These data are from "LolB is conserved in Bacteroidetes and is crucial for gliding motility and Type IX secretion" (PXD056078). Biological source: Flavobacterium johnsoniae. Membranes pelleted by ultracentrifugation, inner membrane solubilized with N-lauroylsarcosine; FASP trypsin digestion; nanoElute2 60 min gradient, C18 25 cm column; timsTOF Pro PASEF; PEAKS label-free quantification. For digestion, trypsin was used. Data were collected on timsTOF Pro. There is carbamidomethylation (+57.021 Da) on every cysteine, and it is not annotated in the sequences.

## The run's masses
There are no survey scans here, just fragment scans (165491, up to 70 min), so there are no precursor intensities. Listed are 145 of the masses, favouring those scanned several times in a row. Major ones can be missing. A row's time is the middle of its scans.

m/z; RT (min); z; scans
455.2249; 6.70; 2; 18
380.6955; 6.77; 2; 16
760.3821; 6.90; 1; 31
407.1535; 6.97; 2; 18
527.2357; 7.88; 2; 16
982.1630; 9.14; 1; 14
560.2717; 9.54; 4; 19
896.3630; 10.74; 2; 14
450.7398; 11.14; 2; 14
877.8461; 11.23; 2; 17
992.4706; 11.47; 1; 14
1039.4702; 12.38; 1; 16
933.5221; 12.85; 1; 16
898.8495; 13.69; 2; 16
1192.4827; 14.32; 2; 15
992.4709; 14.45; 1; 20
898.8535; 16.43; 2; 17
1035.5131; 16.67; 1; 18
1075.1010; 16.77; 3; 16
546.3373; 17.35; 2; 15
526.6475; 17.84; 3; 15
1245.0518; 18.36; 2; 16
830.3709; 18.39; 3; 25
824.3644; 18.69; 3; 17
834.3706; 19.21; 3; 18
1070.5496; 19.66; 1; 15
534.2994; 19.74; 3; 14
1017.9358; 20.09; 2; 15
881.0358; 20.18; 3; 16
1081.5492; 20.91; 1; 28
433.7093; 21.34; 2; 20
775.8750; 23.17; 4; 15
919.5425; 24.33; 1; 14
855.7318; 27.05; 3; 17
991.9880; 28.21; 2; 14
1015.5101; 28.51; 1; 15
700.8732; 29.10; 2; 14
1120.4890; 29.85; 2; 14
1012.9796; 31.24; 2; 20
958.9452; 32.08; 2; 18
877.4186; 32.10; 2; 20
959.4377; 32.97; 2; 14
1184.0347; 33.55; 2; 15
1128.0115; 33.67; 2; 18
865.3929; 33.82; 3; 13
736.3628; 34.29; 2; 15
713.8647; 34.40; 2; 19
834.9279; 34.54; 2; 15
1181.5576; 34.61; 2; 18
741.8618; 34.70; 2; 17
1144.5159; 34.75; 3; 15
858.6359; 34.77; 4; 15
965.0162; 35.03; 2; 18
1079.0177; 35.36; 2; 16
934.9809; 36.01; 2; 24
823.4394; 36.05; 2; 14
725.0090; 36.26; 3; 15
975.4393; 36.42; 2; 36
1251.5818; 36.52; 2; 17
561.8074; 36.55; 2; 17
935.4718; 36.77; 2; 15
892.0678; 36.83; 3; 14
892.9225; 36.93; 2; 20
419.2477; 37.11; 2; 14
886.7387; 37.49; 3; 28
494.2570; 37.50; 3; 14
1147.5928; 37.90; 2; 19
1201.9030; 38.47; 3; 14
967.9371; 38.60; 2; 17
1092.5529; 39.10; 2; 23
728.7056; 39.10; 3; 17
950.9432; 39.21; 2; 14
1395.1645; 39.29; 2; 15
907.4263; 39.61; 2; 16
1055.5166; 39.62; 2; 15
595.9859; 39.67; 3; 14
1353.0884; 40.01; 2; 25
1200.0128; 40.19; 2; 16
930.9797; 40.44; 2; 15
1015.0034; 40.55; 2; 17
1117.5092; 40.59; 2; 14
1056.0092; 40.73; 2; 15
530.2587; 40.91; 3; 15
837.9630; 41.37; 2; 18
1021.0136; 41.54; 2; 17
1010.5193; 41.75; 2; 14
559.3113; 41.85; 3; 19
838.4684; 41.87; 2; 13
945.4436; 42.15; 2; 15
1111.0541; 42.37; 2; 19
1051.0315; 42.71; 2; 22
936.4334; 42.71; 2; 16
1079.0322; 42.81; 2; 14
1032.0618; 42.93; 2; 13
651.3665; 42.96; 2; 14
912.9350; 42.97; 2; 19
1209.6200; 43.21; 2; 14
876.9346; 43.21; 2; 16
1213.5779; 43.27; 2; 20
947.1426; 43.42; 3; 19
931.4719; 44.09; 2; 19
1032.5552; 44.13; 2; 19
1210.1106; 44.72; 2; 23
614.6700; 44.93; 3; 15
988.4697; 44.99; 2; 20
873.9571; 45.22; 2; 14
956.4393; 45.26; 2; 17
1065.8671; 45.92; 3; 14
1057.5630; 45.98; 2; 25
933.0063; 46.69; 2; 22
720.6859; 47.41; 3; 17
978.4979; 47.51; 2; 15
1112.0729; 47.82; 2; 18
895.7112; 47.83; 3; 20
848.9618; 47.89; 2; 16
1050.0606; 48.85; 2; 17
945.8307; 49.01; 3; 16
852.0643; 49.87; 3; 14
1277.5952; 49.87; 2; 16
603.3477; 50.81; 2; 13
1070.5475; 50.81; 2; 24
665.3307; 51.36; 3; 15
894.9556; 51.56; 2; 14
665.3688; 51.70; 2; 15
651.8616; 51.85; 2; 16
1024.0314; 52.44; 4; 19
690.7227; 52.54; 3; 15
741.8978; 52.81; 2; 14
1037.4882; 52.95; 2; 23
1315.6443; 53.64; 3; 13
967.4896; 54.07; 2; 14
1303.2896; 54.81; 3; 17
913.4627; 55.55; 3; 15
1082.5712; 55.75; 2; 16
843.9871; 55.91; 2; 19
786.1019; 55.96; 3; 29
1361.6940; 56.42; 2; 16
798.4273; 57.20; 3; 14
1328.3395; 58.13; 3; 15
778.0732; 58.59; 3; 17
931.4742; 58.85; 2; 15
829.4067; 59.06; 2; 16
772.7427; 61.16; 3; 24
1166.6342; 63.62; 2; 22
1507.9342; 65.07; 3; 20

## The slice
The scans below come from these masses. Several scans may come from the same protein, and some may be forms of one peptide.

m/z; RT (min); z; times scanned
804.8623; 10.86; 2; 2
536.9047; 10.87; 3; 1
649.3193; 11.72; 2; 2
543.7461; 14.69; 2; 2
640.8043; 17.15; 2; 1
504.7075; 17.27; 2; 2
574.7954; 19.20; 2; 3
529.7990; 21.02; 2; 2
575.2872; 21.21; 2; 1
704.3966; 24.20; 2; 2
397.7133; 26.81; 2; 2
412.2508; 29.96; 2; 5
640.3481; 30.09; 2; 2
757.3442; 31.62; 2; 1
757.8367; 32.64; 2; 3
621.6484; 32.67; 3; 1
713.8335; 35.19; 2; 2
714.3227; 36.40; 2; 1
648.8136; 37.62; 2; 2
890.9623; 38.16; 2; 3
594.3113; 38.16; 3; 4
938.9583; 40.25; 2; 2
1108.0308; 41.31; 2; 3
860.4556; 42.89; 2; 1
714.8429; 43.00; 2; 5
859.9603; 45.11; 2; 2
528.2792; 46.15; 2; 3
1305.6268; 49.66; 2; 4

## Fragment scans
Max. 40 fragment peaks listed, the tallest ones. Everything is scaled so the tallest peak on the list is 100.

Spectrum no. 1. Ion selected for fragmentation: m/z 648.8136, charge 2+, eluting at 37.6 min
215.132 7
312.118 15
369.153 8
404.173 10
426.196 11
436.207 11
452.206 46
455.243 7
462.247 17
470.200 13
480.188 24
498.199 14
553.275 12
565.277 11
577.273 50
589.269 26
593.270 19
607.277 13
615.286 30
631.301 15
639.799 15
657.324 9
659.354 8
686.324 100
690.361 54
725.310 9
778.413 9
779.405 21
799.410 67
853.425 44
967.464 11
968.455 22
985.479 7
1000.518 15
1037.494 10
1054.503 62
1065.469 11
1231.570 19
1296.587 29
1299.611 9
Putative peptide: EISNYIDWTR [99%]
Fragment annotation:
y8	1054.503
y5	690.361
y4	577.273
y6	853.425
b5-H2O	589.269
y3	462.247
b5	607.277
y7	967.464
b4-H2O	426.196

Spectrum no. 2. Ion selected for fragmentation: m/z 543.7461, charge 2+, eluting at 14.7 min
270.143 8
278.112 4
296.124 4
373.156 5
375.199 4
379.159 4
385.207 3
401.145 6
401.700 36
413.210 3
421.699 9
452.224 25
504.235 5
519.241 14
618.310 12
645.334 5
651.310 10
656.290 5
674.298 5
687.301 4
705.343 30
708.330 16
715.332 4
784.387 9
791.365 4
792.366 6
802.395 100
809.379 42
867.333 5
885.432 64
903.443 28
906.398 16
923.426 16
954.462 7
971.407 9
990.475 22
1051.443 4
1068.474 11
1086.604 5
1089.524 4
Putative peptide: YNTGFENNK [99%]
Fragment annotation:
y7	809.379
y6	708.330
y8	923.426
y8-NH3	906.398
y5	651.310
y7-NH3	792.366
y4	504.235
b2	278.112
y7-H2O	791.365
b3	379.159
y3	375.199

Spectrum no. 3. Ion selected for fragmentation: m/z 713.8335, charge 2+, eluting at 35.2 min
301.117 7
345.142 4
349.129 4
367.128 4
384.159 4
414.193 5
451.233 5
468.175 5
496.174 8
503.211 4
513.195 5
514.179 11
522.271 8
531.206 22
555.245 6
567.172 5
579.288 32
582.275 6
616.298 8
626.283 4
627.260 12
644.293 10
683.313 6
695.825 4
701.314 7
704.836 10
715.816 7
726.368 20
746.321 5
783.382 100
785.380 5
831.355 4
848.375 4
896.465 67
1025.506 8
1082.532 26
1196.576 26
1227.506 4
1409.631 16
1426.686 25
Putative peptide: TENGEIGFGAEFR [99%]
Fragment annotation:
y7	783.382
y8	896.465
y5	579.288
y10	1082.532
y11	1196.576
b5	531.206
y6	726.368
b6-NH3	627.260
b5-NH3	514.179
precursor-H2O++	704.836
b6	644.293
y9	1025.506
a6	616.298
y4	522.271
ENG internal	301.117
b7	701.314
b5-H2O	513.195
y3	451.233
b8-NH3	831.355
b8	848.375
a5	503.211
b3	345.142
b6-H2O	626.283
b4-H2O	384.159

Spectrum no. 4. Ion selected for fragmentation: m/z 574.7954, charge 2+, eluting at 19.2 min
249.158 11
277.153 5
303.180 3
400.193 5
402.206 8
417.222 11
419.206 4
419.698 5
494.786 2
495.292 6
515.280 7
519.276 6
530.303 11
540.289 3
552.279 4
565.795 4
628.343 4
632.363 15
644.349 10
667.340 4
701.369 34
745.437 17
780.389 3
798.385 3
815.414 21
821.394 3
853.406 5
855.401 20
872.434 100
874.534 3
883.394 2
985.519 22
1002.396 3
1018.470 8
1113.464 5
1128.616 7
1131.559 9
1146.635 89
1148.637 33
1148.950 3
Putative peptide: YLGNGNLNAGR [99%]
Fragment annotation:
y9	872.434
y7	701.369
y10	985.519
y8	815.414
y9-NH3	855.401
y5	530.303
a2	249.158
y4	417.222
y6	644.349
y4-NH3	400.193
b2	277.153
precursor-H2O++	565.795
y3	303.180
y8-NH3	798.385

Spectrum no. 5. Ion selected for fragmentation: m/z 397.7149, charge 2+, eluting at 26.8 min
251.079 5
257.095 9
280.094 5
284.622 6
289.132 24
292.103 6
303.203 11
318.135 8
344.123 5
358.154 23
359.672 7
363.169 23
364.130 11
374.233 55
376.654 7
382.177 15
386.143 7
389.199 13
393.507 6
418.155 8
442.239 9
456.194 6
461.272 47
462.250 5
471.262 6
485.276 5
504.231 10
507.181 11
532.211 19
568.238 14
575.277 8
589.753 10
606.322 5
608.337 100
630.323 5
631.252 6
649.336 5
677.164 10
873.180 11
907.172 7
Putative peptide: WFSAGVK [98%]
Fragment annotation:
y6	608.337
y4	374.233
y5	461.272
FSAG internal	363.169
precursor-NH3++	389.199
y3	303.203

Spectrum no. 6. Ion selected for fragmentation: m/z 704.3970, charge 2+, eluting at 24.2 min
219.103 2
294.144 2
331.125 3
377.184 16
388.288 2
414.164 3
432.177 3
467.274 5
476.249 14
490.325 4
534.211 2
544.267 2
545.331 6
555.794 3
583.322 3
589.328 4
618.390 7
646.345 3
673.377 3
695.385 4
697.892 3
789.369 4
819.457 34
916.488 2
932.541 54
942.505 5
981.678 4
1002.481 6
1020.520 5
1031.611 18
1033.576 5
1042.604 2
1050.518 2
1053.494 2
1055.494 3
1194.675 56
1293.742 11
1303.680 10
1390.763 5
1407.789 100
Putative peptide: NVYVINSETIKK [99%]
Fragment annotation:
precursor	1407.789
y10	1194.675
y8	932.541
y7	819.457
y9	1031.611
b3	377.184
b4	476.249
y11	1293.742
y5	618.390
b9-H2O	1002.481
b9	1020.520
b5	589.328
precursor-H2O++	695.385
NSE internal	331.125
y3	388.288

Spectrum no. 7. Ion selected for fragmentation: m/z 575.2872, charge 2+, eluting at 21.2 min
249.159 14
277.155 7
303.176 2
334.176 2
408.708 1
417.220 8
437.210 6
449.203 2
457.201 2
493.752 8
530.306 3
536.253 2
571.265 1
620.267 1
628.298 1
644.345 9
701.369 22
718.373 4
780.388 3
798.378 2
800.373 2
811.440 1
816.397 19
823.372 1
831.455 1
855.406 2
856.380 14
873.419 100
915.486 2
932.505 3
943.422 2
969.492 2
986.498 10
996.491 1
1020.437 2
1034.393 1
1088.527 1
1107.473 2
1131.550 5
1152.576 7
Against scan 4, this peptide measures about 0.98 Da heavier. Recurring here: that scan's b2, y3, y4, y5, y6 and y7. Shifted by that mass: scan 4's y8 to 816.397, y9 to 873.419, y10 to 986.498.
Putative peptide: YLGN[+0.9840]GNLNAGR [99%]
Fragment annotation:
y9	873.419
y7	701.369
y8	816.397
y9-NH3	856.380
a2	249.159
y10	986.498
y6	644.345
y4	417.220
y10++	493.752
b2	277.155
y9++	437.210
y5	530.306
b3	334.176
y3	303.176
b4	449.203
y8++	408.708
b6	620.267

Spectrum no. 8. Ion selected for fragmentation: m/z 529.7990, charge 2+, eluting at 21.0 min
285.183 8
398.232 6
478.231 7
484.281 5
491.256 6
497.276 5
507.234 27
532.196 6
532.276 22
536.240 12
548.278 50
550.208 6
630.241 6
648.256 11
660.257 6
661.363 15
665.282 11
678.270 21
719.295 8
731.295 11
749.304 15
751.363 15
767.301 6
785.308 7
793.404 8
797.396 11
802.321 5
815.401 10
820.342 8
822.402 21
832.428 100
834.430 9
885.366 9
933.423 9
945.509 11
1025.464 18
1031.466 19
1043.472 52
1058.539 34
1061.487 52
Putative peptide: IIGNIGTSQR [99%]
Fragment annotation:
y8	832.428
y5	548.278
y6	661.363
y9	945.509
y8-NH3	815.401
y4	491.256

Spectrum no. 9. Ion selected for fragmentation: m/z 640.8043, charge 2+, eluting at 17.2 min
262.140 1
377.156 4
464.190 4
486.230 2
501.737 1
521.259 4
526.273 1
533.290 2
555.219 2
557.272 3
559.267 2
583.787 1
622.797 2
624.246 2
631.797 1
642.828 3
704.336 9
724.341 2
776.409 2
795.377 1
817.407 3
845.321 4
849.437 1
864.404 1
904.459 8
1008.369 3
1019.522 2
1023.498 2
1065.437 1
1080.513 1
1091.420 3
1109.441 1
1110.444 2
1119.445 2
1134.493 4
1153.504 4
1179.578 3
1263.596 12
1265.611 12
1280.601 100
Putative peptide: [-17.0265]-QQHSIFASHDK [99%]
Fragment annotation:
precursor	1280.601
y6	704.336
y8	904.459
b4	464.190
b3	377.156
y9++	521.259
b10	1134.493
y5	557.272
b5-H2O	559.267
y9-H2O	1023.498
b6	724.341
y4	486.230
y2	262.140
b7	795.377
b8-H2O	864.404
precursor-H2O++	631.797

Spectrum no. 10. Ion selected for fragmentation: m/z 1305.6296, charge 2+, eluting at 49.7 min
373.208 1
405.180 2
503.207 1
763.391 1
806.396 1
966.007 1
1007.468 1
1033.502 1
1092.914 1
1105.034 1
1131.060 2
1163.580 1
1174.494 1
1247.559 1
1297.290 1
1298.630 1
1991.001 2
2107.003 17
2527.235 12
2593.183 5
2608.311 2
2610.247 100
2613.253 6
Putative peptide: MTTAVPWQSQNYGDLITNGINMR [60%]
Fragment annotation:
precursor	2610.247
y18	2107.003
b4	405.180

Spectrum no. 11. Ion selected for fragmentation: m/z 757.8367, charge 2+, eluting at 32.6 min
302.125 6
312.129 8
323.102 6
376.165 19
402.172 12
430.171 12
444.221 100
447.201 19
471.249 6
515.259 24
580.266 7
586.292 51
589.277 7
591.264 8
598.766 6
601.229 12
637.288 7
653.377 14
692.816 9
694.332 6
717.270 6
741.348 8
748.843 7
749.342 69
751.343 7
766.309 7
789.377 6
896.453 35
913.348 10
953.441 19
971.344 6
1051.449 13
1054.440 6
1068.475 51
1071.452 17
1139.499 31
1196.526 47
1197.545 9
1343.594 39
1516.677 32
Putative peptide: NGFGAN[+0.9840]GFYAAPGDR [99%]
Fragment annotation:
y4	444.221
y10	1068.475
y6	586.292
y12	1196.526
y13	1343.594
y11	1139.499
y5	515.259
b5	447.201
b4	376.165
y9	953.441
b11	1071.452
y10-NH3	1051.449
b5-NH3	430.171
b7-H2O	601.229
precursor-H2O++	748.843
b8	766.309
b11-NH3	1054.440
y12++	598.766

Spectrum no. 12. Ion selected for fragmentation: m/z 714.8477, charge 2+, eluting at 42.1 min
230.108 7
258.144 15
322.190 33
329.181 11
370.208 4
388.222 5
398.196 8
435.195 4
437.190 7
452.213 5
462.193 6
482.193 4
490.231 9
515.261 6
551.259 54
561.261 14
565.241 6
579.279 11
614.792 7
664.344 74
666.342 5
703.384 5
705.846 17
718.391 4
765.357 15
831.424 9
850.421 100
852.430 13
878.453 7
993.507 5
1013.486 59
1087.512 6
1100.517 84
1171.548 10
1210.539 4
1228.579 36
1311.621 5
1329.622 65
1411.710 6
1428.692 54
Putative peptide: VTGASYWINDFR [99%]
Fragment annotation:
y6	850.421
y8	1100.517
y5	664.344
y11	1329.622
y7	1013.486
y4	551.259
precursor	1428.692
y10	1228.579
y2	322.190
precursor-H2O++	705.846
b7	765.357
b3	258.144
b6-H2O	561.261
b6	579.279
b4	329.181
y9	1171.548
INDF internal	490.231
b8	878.453
y10++	614.792
y11-H2O	1311.621

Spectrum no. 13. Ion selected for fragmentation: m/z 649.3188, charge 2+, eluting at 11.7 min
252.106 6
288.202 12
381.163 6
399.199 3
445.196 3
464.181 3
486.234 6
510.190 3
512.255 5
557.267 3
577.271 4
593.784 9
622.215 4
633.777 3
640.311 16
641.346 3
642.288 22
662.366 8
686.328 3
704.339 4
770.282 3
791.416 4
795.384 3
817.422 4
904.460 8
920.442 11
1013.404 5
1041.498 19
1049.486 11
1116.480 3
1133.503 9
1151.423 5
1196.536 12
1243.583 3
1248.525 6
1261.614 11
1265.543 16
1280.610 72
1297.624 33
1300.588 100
Compared with scan 9, the neutral mass is about 17.03 Da heavier. The peaks in common include that scan's y4, y5, y6 and y8.
Putative peptide: QQHSIFASHDK [99%]
Fragment annotation:
precursor	1297.624
y9	1041.498
precursor-H2O++	640.311
b10-H2O	1133.503
y8	904.460
y4	486.234
y9-H2O++	512.255
y6	704.339
b5-NH3	577.271
y7	817.422
b7-NH3	795.384
b4-NH3	464.181
y3	399.199
y6-H2O	686.328
y5	557.267

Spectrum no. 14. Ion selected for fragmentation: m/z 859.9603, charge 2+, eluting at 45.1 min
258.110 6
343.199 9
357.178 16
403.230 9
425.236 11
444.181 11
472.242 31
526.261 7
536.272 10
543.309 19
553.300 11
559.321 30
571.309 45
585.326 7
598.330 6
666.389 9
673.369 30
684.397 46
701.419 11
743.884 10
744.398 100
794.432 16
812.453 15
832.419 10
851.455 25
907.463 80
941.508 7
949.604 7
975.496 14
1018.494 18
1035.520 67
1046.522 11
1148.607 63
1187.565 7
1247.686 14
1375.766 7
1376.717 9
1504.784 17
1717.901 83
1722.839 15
Putative peptide: TLQEVLQYANGVDIR [99%]
Fragment annotation:
y7	744.398
y8	907.463
y9	1035.520
y10	1148.607
b6	684.397
b5	571.309
b4	472.242
y5	559.321
y6	673.369
precursor-NH3++	851.455
y9-NH3	1018.494
y13	1504.784
QEV internal	357.178
b7-H2O	794.432
b7	812.453
y11	1247.686
b5-H2O	553.300
y13-H2O++	743.884
y3	403.230
b3	343.199
b6-H2O	666.389
y12	1376.717
QE internal	258.110

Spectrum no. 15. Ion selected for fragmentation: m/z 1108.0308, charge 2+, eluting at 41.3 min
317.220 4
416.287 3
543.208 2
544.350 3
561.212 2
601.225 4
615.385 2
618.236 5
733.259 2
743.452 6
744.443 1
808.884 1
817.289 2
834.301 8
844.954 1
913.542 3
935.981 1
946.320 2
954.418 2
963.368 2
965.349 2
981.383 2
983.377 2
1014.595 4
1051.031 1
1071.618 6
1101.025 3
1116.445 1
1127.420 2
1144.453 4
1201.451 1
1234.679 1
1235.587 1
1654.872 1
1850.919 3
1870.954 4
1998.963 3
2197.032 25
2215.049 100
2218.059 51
Putative peptide: DTENTGDTFYGTGIQAGAVLGK [99%]
Fragment annotation:
precursor	2215.049
b8	834.301
y8	743.452
y12	1071.618
b6	618.236
y3	317.220
b10	1144.453
y11	1014.595
y20	1998.963
y4	416.287
y6	544.350
y10	913.542
y7	615.385
b9-H2O	963.368
b5	561.212
b7	733.259
b8-NH3	817.289
b10-NH3	1127.420
b5-H2O	543.208
b9	981.383
y13	1234.679
a10	1116.445
b11	1201.451
y17	1654.872

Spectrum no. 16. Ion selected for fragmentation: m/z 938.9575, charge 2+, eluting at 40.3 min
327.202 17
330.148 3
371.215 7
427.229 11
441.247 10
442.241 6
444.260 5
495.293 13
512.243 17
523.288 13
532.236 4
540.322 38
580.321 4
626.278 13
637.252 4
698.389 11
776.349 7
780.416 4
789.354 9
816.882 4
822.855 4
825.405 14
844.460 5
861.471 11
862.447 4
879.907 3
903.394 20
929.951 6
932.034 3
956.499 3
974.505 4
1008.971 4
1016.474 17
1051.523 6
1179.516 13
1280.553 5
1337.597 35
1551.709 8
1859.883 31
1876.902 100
Putative peptide: LNVNVGTYLNYNSDYK [99%]
Fragment annotation:
b5	540.322
y11	1337.597
y7	903.394
b3	327.202
y4	512.243
y8	1016.474
y14++	825.405
y9	1179.516
b5-NH3	523.288
y5	626.278
b7	698.389
b4	441.247
y6	789.354
precursor-H2O++	929.951
b6-NH3	580.321
y14-NH3++	816.882

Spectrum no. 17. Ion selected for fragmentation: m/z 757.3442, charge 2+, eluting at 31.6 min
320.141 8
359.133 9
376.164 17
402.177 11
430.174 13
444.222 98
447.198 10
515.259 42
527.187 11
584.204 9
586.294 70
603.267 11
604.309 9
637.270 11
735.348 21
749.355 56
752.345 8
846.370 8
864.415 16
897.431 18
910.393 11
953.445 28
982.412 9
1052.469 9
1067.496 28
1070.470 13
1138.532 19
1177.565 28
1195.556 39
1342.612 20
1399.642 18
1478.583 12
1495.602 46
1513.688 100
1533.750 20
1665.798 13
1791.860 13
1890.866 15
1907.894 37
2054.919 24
Compared with scan 11, the neutral mass is about 0.98 Da lighter. Recurring here: scan 11's b4, b5, y4, y5, y6 and y9. Shifted by that mass: scan 11's b11 to 1070.470, y10 to 1067.496, y11 to 1138.532, y12 to 1195.556, y13 to 1342.612.
Putative peptide: NGFGANGFYAAPGDR [99%]
Fragment annotation:
precursor	1513.688
y4	444.222
y6	586.294
y7	749.355
y5	515.259
y12	1195.556
y9	953.445
y10	1067.496
y13	1342.612
y11	1138.532
y14	1399.642
b4	376.164
b11	1070.470
b5-NH3	430.174
b9-H2O	910.393
b5	447.198
b10-NH3	982.412
b11-H2O	1052.469
b4-NH3	359.133

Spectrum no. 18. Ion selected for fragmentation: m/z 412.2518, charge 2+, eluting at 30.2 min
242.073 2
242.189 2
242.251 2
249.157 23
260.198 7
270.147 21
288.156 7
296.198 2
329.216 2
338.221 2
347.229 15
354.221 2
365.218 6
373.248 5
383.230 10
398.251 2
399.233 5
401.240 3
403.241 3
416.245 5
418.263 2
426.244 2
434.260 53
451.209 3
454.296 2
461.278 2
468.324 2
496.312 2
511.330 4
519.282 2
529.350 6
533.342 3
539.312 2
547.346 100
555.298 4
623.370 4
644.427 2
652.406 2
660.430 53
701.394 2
Putative peptide: YLISSLK [99%]
Fragment annotation:
y5	547.346
y4	434.260
y6	660.430
a2	249.157
ISS-H2O internal	270.147
y3	347.229
ISS internal	288.156
y2	260.198
precursor-H2O++	403.241
LISS internal	401.240
y3-H2O	329.216
y2-H2O	242.189

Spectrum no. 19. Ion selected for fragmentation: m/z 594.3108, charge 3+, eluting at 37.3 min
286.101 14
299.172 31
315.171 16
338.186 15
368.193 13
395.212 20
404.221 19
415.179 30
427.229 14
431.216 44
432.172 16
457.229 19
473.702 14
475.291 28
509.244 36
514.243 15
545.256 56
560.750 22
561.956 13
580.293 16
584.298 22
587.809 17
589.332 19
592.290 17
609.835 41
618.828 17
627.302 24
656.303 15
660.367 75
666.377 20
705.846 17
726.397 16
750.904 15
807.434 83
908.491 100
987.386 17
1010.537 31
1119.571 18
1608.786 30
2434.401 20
Putative peptide: NSTEIVQTTFANIQSK [90%]
Fragment annotation:
y8	908.491
y7	807.434
y6	660.367
b5	545.256
STEI internal	431.216
ANI internal	299.172
y4	475.291
b6-NH3	627.302
y7-H2O++	395.212
y7++	404.221
y5	589.332
y10-H2O	1119.571
y11++	618.828
b4	432.172
b3-NH3	286.101
ANIQ internal	427.229

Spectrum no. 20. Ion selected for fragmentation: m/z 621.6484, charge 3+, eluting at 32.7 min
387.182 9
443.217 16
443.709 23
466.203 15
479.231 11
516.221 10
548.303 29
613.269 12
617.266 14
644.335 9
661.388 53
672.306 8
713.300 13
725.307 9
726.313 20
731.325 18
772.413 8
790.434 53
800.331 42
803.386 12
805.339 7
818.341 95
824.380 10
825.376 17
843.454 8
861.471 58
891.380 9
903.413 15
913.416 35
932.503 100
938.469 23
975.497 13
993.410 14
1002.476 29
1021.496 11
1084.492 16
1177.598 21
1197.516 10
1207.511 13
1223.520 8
Putative peptide: SQHYTNSIAAELNSSIK [99%]
Fragment annotation:
y9	932.503
b7	818.341
y8	861.471
y6	661.388
y7	790.434
b7-H2O	800.331
b8-H2O	913.416
b9	1002.476
y5	548.303
b6	731.325
b5	617.266
b6-H2O	713.300
b4	516.221
y7-H2O	772.413
y8-H2O	843.454

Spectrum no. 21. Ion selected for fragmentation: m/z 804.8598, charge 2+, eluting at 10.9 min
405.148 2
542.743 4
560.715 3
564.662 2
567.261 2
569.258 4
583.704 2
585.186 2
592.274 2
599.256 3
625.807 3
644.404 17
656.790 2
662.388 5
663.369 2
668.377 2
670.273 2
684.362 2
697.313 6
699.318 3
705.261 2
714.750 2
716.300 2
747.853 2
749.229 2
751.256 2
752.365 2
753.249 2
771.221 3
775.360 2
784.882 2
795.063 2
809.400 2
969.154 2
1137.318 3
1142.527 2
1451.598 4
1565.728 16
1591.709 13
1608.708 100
Putative peptide: NEDIHSSNIGDHDR [60%]
Fragment annotation:
precursor	1608.708
y10++	569.258
y11++	625.807
y5	599.256

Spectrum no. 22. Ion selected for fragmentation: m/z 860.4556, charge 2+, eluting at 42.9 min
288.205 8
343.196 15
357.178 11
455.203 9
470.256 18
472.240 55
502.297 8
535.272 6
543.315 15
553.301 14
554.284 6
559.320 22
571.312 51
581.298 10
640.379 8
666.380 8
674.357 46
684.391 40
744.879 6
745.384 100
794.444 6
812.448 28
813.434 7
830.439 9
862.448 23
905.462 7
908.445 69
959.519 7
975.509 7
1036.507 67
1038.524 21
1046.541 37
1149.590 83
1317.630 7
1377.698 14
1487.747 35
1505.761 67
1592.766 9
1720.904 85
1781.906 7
Relative to scan 14, the neutral mass is about 0.99 Da heavier. Recurring here: that scan's b3, b4, b5, b6, b7 and y5. Moved by the same mass: that scan's y7 to 745.384, y8 to 908.445, y9 to 1036.507, y10 to 1149.590, y12 to 1377.698.
Putative peptide: TLQEVLQYAN[+0.9840]GVDIR [99%]
Fragment annotation:
y7	745.384
y10	1149.590
y8	908.445
y9	1036.507
y13	1505.761
b4	472.240
b5	571.312
b6	684.391
b9	1046.541
y13-H2O	1487.747
b7	812.448
y5	559.320
a5	543.315
b3	343.196
y12	1377.698
b5-H2O	553.301
QEV internal	357.178
b6-H2O	666.380
y2	288.205
y4	502.297
b8	975.509
b5-NH3	554.284
b7-H2O	794.444
y13-NH3++	744.879

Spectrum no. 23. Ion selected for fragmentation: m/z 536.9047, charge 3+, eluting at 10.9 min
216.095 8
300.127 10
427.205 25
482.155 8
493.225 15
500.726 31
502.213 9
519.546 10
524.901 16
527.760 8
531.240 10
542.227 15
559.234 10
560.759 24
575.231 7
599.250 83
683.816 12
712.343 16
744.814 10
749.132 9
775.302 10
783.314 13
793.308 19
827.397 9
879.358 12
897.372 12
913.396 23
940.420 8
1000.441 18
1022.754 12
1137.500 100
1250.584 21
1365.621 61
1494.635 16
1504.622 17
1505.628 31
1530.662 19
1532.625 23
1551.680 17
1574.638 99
Putative peptide: NEDIHSSNIGDHDR [99%]
Fragment annotation:
y10	1137.500
y5	599.250
y12	1365.621
y9++	500.726
y3	427.205
y8	913.396
y11	1250.584
y9	1000.441
y13	1494.635
y6	712.343
y4	542.227
b7	783.314
b8-H2O	879.358
b8	897.372
y5++	300.127
a2	216.095

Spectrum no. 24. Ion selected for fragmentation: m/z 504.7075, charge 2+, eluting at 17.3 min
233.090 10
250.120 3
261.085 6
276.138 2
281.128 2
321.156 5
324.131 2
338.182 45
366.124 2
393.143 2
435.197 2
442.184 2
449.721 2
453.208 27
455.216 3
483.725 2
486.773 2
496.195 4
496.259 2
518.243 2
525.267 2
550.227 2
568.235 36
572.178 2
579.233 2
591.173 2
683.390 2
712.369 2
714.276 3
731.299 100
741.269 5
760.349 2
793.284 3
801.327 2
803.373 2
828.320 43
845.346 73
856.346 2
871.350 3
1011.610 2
Putative peptide: YNYDDYR [99%]
Fragment annotation:
y5	731.299
y6	845.346
y2	338.182
y6-NH3	828.320
y4	568.235
y3	453.208
b2-NH3	261.085
y2-NH3	321.156
precursor-NH3++	496.195
a2	250.120
y5-NH3	714.276
y3-H2O	435.197
y4-H2O	550.227
NYD internal	393.143

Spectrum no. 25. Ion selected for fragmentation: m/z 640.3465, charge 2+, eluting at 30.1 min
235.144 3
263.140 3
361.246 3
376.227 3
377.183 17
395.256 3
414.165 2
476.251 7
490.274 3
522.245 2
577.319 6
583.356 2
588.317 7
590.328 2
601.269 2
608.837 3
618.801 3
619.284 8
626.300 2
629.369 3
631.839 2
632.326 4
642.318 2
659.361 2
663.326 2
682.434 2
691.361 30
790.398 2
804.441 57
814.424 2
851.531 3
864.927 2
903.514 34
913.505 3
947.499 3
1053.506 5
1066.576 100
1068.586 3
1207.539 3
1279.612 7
Against scan 6, the neutral mass is about 128.10 Da lighter. Shared peaks include scan 6's b3 and b4. Shifted by that mass: scan 6's y7 to 691.361 (y6 here), y8 to 804.441 (y7 here), y9 to 903.514 (y8 here), y10 to 1066.576 (y9 here).
Putative peptide: NVYVINSETIK [99%]
Fragment annotation:
y9	1066.576
y7	804.441
y8	903.514
y6	691.361
b3	377.183
b4	476.251
y5	577.319
VY-CO internal	235.144
VY internal	263.140
y3	361.246
b7	790.398
precursor-NH3++	631.839

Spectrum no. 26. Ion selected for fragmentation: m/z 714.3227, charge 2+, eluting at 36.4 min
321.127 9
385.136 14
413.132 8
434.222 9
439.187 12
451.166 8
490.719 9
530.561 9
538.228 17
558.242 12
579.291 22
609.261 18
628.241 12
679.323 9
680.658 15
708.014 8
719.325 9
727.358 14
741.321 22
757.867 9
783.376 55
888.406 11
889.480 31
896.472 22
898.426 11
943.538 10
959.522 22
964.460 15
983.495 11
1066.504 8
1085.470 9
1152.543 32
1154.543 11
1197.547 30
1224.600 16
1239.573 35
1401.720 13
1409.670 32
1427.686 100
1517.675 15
Relative to scan 3, this peptide measures about 0.98 Da heavier. The peaks in common include that scan's y5, y7 and y8. Moved by the same mass: scan 3's y11 to 1197.547.
Putative peptide: TEN[+0.9840]GEIGFGAEFR [80%]
Fragment annotation:
y7	783.376
y11	1197.547
y8	896.472
y5	579.291
b4-H2O	385.136
b6-NH3	628.241

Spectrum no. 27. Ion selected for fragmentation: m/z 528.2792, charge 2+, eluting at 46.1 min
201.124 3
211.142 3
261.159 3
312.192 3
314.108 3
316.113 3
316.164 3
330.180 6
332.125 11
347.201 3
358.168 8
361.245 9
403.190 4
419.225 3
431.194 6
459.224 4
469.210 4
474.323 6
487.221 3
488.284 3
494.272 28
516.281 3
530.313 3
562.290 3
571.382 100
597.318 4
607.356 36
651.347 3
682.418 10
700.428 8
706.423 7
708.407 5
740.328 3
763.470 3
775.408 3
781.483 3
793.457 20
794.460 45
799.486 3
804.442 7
Putative peptide: DFSVLFATR [99%]
Fragment annotation:
y5	607.356
y4	494.272
y7	793.457
b3-H2O	332.125
y6	706.423
y3-NH3	330.180
b4-H2O	431.194
y3	347.201
b5	562.290

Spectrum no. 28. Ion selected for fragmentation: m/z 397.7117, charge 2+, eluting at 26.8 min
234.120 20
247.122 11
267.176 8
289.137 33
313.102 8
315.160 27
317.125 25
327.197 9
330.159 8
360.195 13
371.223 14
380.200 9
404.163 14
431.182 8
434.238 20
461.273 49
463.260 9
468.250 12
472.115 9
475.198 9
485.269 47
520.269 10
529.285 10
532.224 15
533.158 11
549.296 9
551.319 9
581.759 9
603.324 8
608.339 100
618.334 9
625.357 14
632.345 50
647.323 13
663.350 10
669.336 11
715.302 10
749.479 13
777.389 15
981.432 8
Putative peptide: WFSAGVK [90%]
Fragment annotation:
y6	608.339
y5	461.273

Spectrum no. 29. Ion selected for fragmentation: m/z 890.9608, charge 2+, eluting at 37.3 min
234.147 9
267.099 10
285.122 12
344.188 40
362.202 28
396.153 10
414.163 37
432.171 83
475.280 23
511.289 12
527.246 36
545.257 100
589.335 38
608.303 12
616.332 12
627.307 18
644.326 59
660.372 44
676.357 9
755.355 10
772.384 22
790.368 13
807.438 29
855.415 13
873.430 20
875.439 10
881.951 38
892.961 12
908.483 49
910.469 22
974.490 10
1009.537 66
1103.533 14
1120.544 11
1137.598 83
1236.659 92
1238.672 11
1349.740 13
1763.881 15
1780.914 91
The same neutral mass as scan 19, in a different charge state and at about the same time. The peaks in common include that scan's b4, b5, y4, y5, y6, y7 and y8.
Putative peptide: NSTEIVQTTFANIQSK [99%]
Fragment annotation:
b5	545.257
y11	1236.659
precursor	1780.914
b4	432.171
y10	1137.598
y9	1009.537
b6	644.326
y8	908.483
y6	660.372
y3-H2O	344.188
precursor-H2O++	881.951
y5	589.335
b4-H2O	414.163
b5-H2O	527.246
y7	807.438
y3	362.202
y4	475.280
b7	772.384
b8	873.430
b6-NH3	627.307
b10-H2O	1103.533
y12	1349.740
b8-H2O	855.415
b3-H2O	285.122
a6	616.332
y10-NH3	1120.544
b9	974.490
b7-NH3	755.355
y2	234.147

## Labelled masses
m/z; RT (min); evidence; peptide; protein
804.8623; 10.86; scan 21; NEDIHSSNIGDHDR (uncertain); TonB-dependent receptor (A5FAE6), if the peptide is right
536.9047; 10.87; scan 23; NEDIHSSNIGDHDR; TonB-dependent receptor (A5FAE6)
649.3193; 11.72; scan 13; QQHSIFASHDK; TonB-dependent receptor (A5FAE6)
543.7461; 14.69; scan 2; YNTGFENNK; TonB-dependent receptor (A5FAE6)
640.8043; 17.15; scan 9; [-17.0265]-QQHSIFASHDK; TonB-dependent receptor (A5FAE6)
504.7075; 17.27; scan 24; YNYDDYR; TonB-dependent receptor (A5FAE6)
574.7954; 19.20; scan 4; YLGNGNLNAGR; TonB-dependent receptor (A5FAE6)
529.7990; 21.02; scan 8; IIGNIGTSQR; TonB-dependent receptor (A5FAE6)
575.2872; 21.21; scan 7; YLGN[+0.9840]GNLNAGR; TonB-dependent receptor (A5FAE6)
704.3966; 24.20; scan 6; NVYVINSETIKK; TonB-dependent receptor (A5FAE6)
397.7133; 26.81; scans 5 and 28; WFSAGVK; TonB-dependent receptor (A5FAE6)
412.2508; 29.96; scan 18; YLISSLK; TonB-dependent receptor (A5FAE6)
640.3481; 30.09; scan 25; NVYVINSETIK; TonB-dependent receptor (A5FAE6)
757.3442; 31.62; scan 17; NGFGANGFYAAPGDR; TonB-dependent receptor (A5FAE6)
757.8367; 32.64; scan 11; NGFGAN[+0.9840]GFYAAPGDR; TonB-dependent receptor (A5FAE6)
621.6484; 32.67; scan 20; SQHYTNSIAAELNSSIK; TonB-dependent receptor (A5FAE6)
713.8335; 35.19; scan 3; TENGEIGFGAEFR; TonB-dependent receptor (A5FAE6)
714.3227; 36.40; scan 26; TEN[+0.9840]GEIGFGAEFR (uncertain); TonB-dependent receptor (A5FAE6), if the peptide is right
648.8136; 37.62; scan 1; EISNYIDWTR; TonB-dependent receptor (A5FAE6)
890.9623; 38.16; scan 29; NSTEIVQTTFANIQSK; TonB-dependent receptor (A5FAE6)
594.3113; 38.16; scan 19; NSTEIVQTTFANIQSK; TonB-dependent receptor (A5FAE6)
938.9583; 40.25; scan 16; LNVNVGTYLNYNSDYK; TonB-dependent receptor (A5FAE6)
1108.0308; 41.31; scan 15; DTENTGDTFYGTGIQAGAVLGK; TonB-dependent receptor (A5FAE6)
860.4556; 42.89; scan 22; TLQEVLQYAN[+0.9840]GVDIR; TonB-dependent receptor (A5FAE6)
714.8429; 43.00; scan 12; VTGASYWINDFR; TonB-dependent receptor (A5FAE6)
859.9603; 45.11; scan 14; TLQEVLQYANGVDIR; TonB-dependent receptor (A5FAE6)
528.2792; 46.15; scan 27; DFSVLFATR; TonB-dependent receptor (A5FAE6)
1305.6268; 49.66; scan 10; MTTAVPWQSQNYGDLITNGINMR (uncertain); TonB-dependent receptor (A5FAE6), if the peptide is right

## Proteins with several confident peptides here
- Scans 1, 2, 3, 4, 5, 6, 7, 8, 9, 11, 12, 13, 14, 15, 16, 17, 18, 19, 20, 22, 23, 24, 25, 27, 28 and 29: 20 peptides of TonB-dependent receptor (Fjoh_4821, A5FAE6). These scans cover residues 48-59, 64-78, 175-196, 199-209, 215-223, 247-277, 294-355, 372-387, 406-415, 465-474, 534-540, 553-561, 566-577 and 611-617 of its 621 residues. Scans 10, 21 and 26 may belong here too.